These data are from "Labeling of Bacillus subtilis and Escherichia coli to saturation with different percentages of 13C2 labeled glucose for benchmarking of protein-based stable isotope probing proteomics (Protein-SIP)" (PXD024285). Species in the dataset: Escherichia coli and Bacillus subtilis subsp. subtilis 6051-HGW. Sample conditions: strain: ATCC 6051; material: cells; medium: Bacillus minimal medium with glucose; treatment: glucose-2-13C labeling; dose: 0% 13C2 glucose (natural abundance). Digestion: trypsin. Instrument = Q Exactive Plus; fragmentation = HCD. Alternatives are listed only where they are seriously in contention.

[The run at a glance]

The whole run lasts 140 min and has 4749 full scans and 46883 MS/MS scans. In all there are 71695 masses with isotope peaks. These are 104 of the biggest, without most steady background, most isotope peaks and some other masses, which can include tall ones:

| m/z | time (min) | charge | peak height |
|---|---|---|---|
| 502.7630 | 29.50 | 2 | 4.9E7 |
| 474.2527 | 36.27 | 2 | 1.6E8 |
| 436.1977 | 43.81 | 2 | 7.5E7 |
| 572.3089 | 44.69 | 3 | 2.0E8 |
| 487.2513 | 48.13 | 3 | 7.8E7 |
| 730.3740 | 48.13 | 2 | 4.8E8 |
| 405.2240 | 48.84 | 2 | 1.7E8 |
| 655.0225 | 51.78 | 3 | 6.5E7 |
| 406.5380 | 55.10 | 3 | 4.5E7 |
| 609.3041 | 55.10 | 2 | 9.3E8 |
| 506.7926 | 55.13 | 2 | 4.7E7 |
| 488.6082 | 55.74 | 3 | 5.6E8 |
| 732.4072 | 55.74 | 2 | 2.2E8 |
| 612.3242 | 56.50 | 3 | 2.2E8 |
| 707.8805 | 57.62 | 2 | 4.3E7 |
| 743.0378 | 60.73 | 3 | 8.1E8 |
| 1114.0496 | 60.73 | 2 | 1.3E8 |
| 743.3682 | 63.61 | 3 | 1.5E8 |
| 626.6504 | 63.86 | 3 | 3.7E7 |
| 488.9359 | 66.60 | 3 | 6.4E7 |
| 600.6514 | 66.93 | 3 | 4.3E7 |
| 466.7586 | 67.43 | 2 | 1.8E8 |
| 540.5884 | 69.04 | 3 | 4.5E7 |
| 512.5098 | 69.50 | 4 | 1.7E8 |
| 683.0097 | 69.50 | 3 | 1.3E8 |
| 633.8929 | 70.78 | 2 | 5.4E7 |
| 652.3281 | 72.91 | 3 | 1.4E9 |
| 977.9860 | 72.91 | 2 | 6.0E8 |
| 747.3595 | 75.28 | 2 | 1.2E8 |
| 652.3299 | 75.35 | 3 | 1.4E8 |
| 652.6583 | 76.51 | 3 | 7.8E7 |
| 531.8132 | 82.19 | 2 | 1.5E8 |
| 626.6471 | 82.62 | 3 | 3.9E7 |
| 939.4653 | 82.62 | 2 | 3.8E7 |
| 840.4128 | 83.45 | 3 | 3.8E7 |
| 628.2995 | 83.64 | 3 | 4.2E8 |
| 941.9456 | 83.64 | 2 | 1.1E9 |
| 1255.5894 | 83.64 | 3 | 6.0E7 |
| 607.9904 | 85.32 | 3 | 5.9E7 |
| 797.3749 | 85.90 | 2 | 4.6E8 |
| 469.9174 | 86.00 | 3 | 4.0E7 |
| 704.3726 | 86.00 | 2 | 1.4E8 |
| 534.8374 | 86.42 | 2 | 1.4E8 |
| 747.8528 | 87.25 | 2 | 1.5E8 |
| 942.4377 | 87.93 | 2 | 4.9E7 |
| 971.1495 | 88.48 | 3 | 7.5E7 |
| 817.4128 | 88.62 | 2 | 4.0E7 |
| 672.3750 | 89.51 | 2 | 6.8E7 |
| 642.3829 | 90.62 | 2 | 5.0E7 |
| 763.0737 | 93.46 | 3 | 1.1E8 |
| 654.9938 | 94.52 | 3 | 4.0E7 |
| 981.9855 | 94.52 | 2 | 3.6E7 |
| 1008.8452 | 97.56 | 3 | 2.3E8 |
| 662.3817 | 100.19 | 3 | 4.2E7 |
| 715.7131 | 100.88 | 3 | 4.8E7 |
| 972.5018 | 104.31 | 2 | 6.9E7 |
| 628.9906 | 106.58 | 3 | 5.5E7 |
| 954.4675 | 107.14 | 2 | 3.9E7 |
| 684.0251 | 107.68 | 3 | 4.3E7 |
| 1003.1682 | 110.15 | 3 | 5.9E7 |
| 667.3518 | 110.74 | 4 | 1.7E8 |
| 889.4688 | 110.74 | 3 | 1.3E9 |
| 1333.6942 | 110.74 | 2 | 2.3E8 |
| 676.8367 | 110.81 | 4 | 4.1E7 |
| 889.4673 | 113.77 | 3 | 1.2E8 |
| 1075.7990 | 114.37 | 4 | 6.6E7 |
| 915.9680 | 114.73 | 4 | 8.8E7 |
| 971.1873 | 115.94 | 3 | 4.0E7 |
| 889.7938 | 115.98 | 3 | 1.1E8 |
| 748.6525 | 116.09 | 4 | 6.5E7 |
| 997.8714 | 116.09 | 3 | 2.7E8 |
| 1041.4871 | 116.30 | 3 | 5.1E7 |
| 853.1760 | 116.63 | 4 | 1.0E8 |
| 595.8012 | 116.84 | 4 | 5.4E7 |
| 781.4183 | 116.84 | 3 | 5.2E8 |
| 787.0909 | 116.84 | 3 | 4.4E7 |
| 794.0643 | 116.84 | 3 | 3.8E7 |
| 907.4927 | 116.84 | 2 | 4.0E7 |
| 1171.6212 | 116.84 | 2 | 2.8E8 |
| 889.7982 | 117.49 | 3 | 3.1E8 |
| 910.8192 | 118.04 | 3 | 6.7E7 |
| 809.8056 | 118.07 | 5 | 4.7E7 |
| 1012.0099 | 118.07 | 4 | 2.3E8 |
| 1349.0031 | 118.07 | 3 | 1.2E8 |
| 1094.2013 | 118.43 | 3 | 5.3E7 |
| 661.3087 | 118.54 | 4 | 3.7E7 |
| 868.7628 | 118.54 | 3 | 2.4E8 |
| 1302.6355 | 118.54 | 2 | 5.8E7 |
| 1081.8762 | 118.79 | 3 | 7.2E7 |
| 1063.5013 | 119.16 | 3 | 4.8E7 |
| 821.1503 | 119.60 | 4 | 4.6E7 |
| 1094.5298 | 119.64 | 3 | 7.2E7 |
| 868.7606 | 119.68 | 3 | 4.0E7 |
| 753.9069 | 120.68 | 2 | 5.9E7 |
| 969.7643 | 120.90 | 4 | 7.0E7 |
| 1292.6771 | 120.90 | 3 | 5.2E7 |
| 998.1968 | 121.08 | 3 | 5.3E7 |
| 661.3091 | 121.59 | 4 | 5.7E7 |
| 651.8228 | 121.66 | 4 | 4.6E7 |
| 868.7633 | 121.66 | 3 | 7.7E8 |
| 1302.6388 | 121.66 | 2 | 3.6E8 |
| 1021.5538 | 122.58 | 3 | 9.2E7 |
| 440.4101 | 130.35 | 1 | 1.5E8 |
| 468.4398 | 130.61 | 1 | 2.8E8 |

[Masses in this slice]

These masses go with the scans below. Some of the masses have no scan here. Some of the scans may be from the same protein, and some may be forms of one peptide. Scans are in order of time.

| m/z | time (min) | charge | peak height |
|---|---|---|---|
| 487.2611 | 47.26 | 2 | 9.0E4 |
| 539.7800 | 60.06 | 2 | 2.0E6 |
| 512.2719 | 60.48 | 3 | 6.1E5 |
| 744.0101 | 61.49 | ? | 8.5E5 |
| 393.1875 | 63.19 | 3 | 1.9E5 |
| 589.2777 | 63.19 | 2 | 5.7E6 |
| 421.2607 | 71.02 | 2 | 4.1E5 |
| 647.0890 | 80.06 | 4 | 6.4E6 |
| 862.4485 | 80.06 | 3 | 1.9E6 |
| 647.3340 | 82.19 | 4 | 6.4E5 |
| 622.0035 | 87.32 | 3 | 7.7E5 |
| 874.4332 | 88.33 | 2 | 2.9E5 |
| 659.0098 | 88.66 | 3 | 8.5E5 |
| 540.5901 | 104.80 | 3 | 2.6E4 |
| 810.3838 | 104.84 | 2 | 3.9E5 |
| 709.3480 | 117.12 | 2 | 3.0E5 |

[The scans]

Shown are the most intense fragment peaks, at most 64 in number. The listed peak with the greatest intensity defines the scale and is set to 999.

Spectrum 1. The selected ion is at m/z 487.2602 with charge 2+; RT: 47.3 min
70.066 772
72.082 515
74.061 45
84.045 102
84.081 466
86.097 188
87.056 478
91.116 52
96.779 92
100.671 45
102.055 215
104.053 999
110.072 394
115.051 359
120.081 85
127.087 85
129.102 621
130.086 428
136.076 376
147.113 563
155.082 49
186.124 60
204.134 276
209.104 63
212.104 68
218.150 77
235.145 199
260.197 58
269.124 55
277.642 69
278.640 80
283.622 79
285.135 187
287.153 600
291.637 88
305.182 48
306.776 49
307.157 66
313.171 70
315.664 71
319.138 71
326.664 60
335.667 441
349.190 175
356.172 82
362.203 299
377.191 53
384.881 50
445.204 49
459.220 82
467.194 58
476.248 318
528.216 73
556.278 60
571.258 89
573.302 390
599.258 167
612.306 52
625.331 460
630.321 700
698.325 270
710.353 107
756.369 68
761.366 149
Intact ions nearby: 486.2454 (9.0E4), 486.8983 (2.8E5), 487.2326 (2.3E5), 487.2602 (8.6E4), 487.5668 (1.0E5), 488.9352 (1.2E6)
Best candidate: NPNIVSMAK
Match probability: 0.95
Source protein: Locillomycin synthase C (locC, W6APH8)
Fragment annotation: 147.113 (y1); 218.150 (y2); 349.190 (y3); 212.104 (b2); 625.331 (b6); 756.369 (b7); 129.102 (y1-H2O); 130.086 (y1-NH3); 87.056 (a1); 70.066 (P immonium); 72.082 (V immonium); 84.081 (K-NH3 immonium); 86.097 (L/I immonium); 104.053 (M immonium)
Probably mixed in: GGEFHAVMGPNGTGK (3+), giving 115.051 (b2); 204.134 (y2); 305.182 (y3); 362.203 (y4); 476.248 (y5); 528.216 (b5); 573.302 (y6); 599.258 (b6); 630.321 (y7); 698.325 (b7); 761.366 (y8)

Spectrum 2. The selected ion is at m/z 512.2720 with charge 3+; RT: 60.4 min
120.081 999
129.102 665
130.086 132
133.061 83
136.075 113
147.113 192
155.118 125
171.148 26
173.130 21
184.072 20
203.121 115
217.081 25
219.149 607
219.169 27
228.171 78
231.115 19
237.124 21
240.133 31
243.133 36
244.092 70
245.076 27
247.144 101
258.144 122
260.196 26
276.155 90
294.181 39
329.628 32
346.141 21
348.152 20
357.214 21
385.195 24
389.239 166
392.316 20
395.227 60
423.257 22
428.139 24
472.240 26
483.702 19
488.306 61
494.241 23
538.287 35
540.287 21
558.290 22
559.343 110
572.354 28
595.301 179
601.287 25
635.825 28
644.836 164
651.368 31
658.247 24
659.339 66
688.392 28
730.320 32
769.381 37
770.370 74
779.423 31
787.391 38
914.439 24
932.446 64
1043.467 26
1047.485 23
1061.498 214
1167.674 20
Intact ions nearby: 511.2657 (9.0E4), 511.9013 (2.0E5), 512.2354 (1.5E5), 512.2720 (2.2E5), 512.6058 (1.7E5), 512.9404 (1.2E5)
Best candidate: FVVKEDEEAVLEK
Match probability: 0.99
Source protein: Swarming motility protein SwrD (swrD, C0H412)
Fragment annotation: 147.113 (y1); 276.155 (y2); 389.239 (y3); 488.306 (y4); 559.343 (y5); 688.392 (y6); 932.446 (y8); 1061.498 (y9); 595.301 (y10^2); 644.836 (y11^2); 247.144 (b2); 129.102 (y1-H2O); 130.086 (y1-NH3); 258.144 (y2-H2O); 914.439 (y8-H2O); 635.825 (y11-H2O^2); 219.149 (a2); 217.081 (internal ED-CO); 228.171 (internal VK); 243.133 (internal LE); 245.076 (internal ED); 357.214 (internal VKE); 472.240 (internal VKED); 120.081 (F immonium)
Probably mixed in: VMDENSAQTYTFK (3+), giving 231.115 (b2); 294.181 (y2); 346.141 (b3); 395.227 (y3); 558.290 (y4); 659.339 (y5)

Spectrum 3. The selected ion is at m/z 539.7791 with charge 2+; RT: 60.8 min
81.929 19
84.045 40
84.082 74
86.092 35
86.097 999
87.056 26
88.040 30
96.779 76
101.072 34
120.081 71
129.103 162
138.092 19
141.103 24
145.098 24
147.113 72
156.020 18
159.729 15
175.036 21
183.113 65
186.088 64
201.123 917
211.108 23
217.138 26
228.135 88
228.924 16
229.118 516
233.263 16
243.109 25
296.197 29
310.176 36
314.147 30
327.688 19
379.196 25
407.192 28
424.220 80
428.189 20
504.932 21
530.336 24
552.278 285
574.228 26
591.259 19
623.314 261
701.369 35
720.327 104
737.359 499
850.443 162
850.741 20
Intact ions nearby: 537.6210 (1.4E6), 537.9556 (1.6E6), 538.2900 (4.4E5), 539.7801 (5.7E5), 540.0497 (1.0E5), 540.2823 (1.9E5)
Best candidate: DLINAGANYK
Match probability: 0.99
Source protein: Putative cysteine protease YraA (yraA, O06006)
Fragment annotation: 147.113 (y1); 310.176 (y2); 424.220 (y3); 552.278 (y5); 623.314 (y6); 737.359 (y7); 850.443 (y8); 229.118 (b2); 129.103 (y1-H2O); 407.192 (y3-NH3); 720.327 (y7-NH3); 211.108 (b2-H2O); 88.040 (a1); 201.123 (a2); 186.088 (internal NA); 228.135 (internal IN); 243.109 (internal NAG); 314.147 (internal NAGA); 84.082 (K-NH3 immonium); 86.097 (L/I immonium); 87.056 (N immonium)

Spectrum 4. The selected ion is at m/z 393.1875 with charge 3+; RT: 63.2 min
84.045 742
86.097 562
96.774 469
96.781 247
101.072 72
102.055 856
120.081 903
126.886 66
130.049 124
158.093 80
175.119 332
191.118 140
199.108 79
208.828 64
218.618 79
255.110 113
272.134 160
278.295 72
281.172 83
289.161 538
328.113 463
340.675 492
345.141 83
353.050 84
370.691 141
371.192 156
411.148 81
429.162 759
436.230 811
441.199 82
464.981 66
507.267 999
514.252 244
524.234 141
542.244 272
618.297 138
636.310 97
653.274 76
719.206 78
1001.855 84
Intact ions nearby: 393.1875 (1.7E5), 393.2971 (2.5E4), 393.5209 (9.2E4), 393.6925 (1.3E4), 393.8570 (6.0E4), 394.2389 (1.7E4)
Best candidate: TPDDLEAFNR
Match probability: 0.99
Source protein: Putative cysteine protease YraA (yraA, O06006)
Fragment annotation: 175.119 (y1); 289.161 (y2); 436.230 (y3); 218.618 (y3^2); 507.267 (y4); 636.310 (y5); 199.108 (b2); 429.162 (b4); 542.244 (b5); 158.093 (y1-NH3); 272.134 (y2-NH3); 618.297 (y5-H2O); 411.148 (b4-H2O); 524.234 (b5-H2O); 653.274 (b6-H2O); 514.252 (a5); 328.113 (internal PDD); 441.199 (internal PDDL); 84.045 (E-H2O immonium); 86.097 (L/I immonium); 102.055 (E immonium); 120.081 (F immonium)

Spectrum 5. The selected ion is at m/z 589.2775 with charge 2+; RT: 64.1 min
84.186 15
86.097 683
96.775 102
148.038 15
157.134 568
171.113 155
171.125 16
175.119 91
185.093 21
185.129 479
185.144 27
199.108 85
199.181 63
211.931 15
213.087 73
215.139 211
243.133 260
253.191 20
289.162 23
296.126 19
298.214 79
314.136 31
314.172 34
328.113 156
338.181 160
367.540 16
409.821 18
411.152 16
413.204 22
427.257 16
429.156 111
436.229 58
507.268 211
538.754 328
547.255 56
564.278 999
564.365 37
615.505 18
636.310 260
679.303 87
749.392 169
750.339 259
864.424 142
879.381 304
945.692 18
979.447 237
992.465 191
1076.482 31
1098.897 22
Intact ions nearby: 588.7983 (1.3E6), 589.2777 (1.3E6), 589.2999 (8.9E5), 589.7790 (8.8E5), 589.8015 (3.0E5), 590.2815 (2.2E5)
Same neutral mass as scan 4, at another charge. Recurring here: scan 4's b2, b4, y1, y2, y3, y4 and y5.
Best candidate: TPDDLEAFNR
Match probability: 0.99
Source protein: Putative cysteine protease YraA (yraA, O06006)
Fragment annotation: 175.119 (y1); 289.162 (y2); 436.229 (y3); 507.268 (y4); 636.310 (y5); 749.392 (y6); 864.424 (y7); 979.447 (y8); 538.754 (y9^2); 199.108 (b2); 314.136 (b3); 429.156 (b4); 296.126 (b3-H2O); 411.152 (b4-H2O); 171.113 (a2); 314.172 (internal LEA); 328.113 (internal PDD); 86.097 (L/I immonium)
Probably mixed in: ALLEADPEYR (2+), giving 185.129 (b2); 298.214 (b3); 338.181 (y2); 427.257 (b4); 564.278 (y4); 679.303 (y5); 750.339 (y6); 879.381 (y7); 992.465 (y8)

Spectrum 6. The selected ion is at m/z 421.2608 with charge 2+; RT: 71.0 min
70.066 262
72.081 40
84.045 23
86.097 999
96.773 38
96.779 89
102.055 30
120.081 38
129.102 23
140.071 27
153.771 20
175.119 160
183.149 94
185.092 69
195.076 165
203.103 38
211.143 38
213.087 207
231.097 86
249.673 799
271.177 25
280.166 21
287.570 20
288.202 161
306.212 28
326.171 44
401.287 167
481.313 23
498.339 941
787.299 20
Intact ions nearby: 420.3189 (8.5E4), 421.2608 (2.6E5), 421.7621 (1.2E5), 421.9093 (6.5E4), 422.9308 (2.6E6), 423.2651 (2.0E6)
Best candidate: ETLPLLR
Match probability: 0.99
Source protein: Pantothenate synthetase (panC, Q8X930, Escherichia coli) (or a close relative)
Fragment annotation: 175.119 (y1); 288.202 (y2); 401.287 (y3); 498.339 (y4); 249.673 (y4^2); 306.212 (y5^2); 231.097 (b2); 271.177 (y2-NH3); 481.313 (y4-NH3); 213.087 (b2-H2O); 326.171 (b3-H2O); 102.055 (a1); 203.103 (a2); 183.149 (internal LP-CO); 211.143 (internal LP); 70.066 (P immonium); 84.045 (E-H2O immonium); 86.097 (L/I immonium)

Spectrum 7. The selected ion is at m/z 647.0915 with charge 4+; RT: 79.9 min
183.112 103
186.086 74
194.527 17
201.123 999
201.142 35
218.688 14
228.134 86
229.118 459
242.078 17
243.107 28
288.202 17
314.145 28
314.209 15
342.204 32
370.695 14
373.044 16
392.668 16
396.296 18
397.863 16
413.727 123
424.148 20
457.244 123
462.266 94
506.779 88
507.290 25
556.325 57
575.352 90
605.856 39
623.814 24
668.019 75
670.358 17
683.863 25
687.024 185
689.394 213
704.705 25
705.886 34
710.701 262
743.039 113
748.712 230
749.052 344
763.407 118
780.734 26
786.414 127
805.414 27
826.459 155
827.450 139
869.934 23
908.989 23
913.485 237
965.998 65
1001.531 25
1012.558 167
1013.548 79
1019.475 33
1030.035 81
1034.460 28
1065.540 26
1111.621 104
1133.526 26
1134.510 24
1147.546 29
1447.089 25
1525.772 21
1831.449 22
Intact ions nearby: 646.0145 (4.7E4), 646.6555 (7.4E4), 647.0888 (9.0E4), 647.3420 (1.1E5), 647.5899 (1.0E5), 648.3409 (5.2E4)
Best candidate: DLINAGANYKDAEVVVSHNIVTSR
Match probability: 0.99
Source protein: Putative cysteine protease YraA (yraA, O06006)
Fragment annotation: 462.266 (y4); 575.352 (y5); 689.394 (y6); 826.459 (y7); 413.727 (y7^2); 913.485 (y8); 457.244 (y8^2); 1012.558 (y9); 506.779 (y9^2); 1111.621 (y10); 556.325 (y10^2); 605.856 (y11^2); 670.358 (y12^2); 705.886 (y13^2); 1525.772 (y14); 763.407 (y14^2); 827.450 (y15^2); 908.989 (y16^2); 965.998 (y17^2); 1001.531 (y18^2); 668.019 (y18^3); 1030.035 (y19^2); 687.024 (y19^3); 1065.540 (y20^2); 710.701 (y20^3); 748.712 (y21^3); 786.414 (y22^3); 229.118 (b2); 342.204 (b3); 623.814 (b12^2); 201.123 (a2); 314.209 (a3); 186.086 (internal NA); 228.134 (internal IN); 243.107 (internal NAG); 314.145 (internal NAGA); 749.052 (y21^3 isotope)

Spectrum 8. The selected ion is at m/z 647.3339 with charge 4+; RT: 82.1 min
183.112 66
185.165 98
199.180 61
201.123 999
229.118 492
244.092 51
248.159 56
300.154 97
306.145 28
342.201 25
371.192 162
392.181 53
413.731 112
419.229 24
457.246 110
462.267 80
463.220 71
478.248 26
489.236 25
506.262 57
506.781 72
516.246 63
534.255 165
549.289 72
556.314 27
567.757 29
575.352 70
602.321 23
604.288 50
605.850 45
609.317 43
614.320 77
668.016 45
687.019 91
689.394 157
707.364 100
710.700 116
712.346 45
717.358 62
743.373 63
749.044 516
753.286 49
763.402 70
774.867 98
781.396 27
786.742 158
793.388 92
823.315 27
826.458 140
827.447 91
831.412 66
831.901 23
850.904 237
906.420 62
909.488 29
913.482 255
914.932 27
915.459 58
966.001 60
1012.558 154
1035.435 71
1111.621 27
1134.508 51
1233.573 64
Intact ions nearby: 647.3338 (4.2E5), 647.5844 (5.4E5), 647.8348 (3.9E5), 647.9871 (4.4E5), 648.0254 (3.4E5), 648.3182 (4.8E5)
Compared with scan 7, this peptide measures about 0.97 Da heavier. Recurring here: that scan's y10^2, y11^2, y14^2, y15^2, y17^2, y18^3, y19^3 and y20^3. Shifted by that mass, divided by the ion's charge: that scan's y21^3 to 749.044, y22^3 to 786.742.
Best candidate: DLIN(deam)AGANYKDAEVVVSHNIVTSR
Match probability: 0.85
Alternatives: DLINAGAN(deam)YKDAEVVVSHNIVTSR (prob. 0.05)
Source protein: Putative cysteine protease YraA (yraA, O06006)
Fragment annotation for the leading candidate: 462.267 (y4); 575.352 (y5); 689.394 (y6); 826.458 (y7); 413.731 (y7^2); 913.482 (y8); 457.246 (y8^2); 1012.558 (y9); 506.781 (y9^2); 1111.621 (y10); 556.314 (y10^2); 605.850 (y11^2); 763.402 (y14^2); 827.447 (y15^2); 966.001 (y17^2); 668.016 (y18^3); 687.019 (y19^3); 710.700 (y20^3); 749.044 (y21^3); 786.742 (y22^3); 229.118 (b2); 342.201 (b3); 201.123 (a2); 244.092 (internal N(deam)AG); 300.154 (internal IN(deam)A)

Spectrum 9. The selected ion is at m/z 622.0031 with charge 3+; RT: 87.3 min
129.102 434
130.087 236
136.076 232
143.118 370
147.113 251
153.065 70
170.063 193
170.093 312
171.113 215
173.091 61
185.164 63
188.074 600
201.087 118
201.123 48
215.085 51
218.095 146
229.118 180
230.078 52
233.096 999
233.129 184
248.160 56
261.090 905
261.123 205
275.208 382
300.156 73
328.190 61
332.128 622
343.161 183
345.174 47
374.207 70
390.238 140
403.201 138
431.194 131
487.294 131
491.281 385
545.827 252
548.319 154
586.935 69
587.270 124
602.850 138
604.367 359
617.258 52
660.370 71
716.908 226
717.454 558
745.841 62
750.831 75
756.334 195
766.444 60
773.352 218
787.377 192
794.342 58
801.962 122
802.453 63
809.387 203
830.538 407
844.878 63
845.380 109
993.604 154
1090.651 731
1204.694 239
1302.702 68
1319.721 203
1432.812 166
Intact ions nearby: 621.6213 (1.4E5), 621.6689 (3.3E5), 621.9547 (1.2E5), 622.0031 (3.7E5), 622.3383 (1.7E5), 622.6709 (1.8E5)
Best candidate: unassigned

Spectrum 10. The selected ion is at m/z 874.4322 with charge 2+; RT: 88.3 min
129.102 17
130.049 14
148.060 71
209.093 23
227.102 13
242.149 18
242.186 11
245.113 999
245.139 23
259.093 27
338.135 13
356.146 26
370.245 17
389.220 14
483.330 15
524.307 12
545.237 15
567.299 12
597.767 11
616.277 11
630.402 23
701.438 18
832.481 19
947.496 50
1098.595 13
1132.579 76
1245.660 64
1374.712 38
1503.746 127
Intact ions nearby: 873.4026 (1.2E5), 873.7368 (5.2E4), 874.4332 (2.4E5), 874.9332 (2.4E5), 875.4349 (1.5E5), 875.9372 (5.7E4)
Best candidate: KIQIFAMDQGIEEPE
Match probability: 0.99
Source protein: Swarming motility protein SwrD (swrD, C0H412)
Fragment annotation: 148.060 (y1); 245.113 (y2); 616.277 (y5); 242.186 (b2); 370.245 (b3); 483.330 (b4); 630.402 (b5); 701.438 (b6); 832.481 (b7); 947.496 (b8); 1132.579 (b10); 1245.660 (b11); 1374.712 (b12); 1503.746 (b13); 130.049 (y1-H2O); 227.102 (y2-H2O); 356.146 (y3-H2O); 242.149 (internal IQ); 259.093 (internal EE); 389.220 (internal QIF)

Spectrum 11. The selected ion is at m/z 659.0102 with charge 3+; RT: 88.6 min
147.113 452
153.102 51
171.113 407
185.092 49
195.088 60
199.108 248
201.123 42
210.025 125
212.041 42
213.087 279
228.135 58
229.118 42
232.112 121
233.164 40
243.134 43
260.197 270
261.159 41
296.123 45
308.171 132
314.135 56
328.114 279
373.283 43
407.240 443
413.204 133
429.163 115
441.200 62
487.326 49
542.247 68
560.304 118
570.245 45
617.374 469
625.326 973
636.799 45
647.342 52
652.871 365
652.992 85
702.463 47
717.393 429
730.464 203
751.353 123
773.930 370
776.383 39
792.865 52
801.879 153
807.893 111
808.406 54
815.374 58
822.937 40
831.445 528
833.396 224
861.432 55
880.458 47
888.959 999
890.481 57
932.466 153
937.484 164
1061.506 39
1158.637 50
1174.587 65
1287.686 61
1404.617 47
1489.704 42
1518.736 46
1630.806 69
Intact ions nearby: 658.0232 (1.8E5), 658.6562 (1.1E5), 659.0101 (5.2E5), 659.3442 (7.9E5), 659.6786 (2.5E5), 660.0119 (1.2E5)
Relative to scan 4, this peptide measures about 797.47 Da heavier. Shared peaks include scan 4's b2, b4 and b5.
Best candidate: TPDDLEAFNRESLNLLK
Match probability: 0.99
Source protein: Putative cysteine protease YraA (yraA, O06006)
Fragment annotation: 147.113 (y1); 260.197 (y2); 373.283 (y3); 487.326 (y4); 652.871 (y11^2); 717.393 (y12^2); 773.930 (y13^2); 831.445 (y14^2); 888.959 (y15^2); 937.484 (y16^2); 625.326 (y16^3); 199.108 (b2); 314.135 (b3); 429.163 (b4); 542.247 (b5); 801.879 (b14^2); 822.937 (y14-NH3^2); 880.458 (y15-NH3^2); 296.123 (b3-H2O); 792.865 (b14-H2O^2); 171.113 (a2); 185.092 (internal PD-CO); 201.123 (internal SL); 213.087 (internal PD); 228.135 (internal LN); 229.118 (internal DL); 243.134 (internal LE); 328.114 (internal PDD); 441.200 (internal PDDL); 570.245 (internal PDDLE)

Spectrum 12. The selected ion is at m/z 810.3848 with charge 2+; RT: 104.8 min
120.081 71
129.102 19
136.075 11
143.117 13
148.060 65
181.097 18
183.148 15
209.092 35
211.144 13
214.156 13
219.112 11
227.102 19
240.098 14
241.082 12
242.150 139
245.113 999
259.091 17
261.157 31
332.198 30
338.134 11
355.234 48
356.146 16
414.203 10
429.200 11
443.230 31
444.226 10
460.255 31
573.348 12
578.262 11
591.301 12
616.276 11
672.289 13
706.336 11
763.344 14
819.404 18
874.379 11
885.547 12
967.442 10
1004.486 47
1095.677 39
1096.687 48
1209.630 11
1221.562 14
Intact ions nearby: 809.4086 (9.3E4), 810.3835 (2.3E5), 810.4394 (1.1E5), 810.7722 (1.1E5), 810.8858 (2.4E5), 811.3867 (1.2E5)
Relative to scan 10, the neutral mass is about 128.09 Da lighter. Recurring here: scan 10's y1, y2 and y5. Moved by the same mass: that scan's b3 to 242.150 (b2 here), b4 to 355.234 (b3 here), b8 to 819.404 (b7 here), b10 to 1004.486 (b9 here).
Best candidate: IQIFAMDQGIEEPE
Match probability: 0.99
Source protein: Swarming motility protein SwrD (swrD, C0H412)
Fragment annotation: 148.060 (y1); 245.113 (y2); 616.276 (y5); 242.150 (b2); 355.234 (b3); 819.404 (b7); 1004.486 (b9); 227.102 (y2-H2O); 356.146 (y3-H2O); 214.156 (a2); 219.112 (internal FA); 241.082 (internal EE-H2O); 259.091 (internal EE); 261.157 (internal IF); 332.198 (internal IFA); 429.200 (internal GIEE); 460.255 (internal QIFA); 120.081 (F immonium)

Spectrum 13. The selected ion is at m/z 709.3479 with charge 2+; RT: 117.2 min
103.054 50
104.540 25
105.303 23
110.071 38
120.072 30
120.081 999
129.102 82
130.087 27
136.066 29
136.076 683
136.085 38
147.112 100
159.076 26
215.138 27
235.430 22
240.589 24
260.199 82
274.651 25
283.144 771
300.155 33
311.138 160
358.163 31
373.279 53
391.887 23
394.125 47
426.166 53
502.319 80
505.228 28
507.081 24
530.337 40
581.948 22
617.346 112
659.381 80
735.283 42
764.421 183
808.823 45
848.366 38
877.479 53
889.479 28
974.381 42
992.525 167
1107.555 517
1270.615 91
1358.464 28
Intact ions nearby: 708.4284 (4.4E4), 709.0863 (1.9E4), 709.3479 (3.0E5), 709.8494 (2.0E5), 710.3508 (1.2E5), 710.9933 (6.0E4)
Best candidate: FYDDLFDELLK
Match probability: 0.99
Source protein: Aryl-phospho-beta-D-glucosidase BglH (bglH, P40740)
Fragment annotation: 147.112 (y1); 260.199 (y2); 373.279 (y3); 502.319 (y4); 617.346 (y5); 764.421 (y6); 992.525 (y8); 1107.555 (y9); 1270.615 (y10); 311.138 (b2); 426.166 (b3); 129.102 (y1-H2O); 130.087 (y1-NH3); 283.144 (a2); 394.125 (internal YDD); 505.228 (internal LFDE); 120.081 (F immonium); 136.076 (Y immonium)

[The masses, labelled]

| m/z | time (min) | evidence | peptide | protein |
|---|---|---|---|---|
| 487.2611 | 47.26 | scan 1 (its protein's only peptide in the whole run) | NPNIVSMAK | locC (rests on one peptide) |
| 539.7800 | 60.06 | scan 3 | DLINAGANYK | yraA |
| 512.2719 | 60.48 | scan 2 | FVVKEDEEAVLEK | swrD |
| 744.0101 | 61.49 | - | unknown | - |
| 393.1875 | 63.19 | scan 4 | TPDDLEAFNR | yraA |
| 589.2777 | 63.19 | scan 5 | TPDDLEAFNR | yraA |
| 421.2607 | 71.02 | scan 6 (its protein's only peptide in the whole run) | ETLPLLR | panC (or a close relative) (rests on one peptide) |
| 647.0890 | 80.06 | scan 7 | DLINAGANYKDAEVVVSHNIVTSR | yraA |
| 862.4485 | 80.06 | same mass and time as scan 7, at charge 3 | DLINAGANYKDAEVVVSHNIVTSR | yraA |
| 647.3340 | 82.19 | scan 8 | DLIN(deam)AGANYKDAEVVVSHNIVTSR (site uncertain) | yraA |
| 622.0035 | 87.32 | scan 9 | unknown | - |
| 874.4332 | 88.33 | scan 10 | KIQIFAMDQGIEEPE | swrD |
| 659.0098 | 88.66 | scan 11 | TPDDLEAFNRESLNLLK | yraA |
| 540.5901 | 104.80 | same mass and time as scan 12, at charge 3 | IQIFAMDQGIEEPE | swrD |
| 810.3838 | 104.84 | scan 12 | IQIFAMDQGIEEPE | swrD |
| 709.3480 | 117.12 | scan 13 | FYDDLFDELLK | bglH |

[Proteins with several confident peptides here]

- Scans 2, 10 and 12: 3 peptides of Swarming motility protein SwrD (swrD, C0H412). These scans cover residues 38-50 and 57-71 of its 71 residues.
- Scans 3, 4, 5, 7, 8 and 11: 4 peptides of Putative cysteine protease YraA (yraA, O06006). These scans cover residues 129-169 of its 169 residues.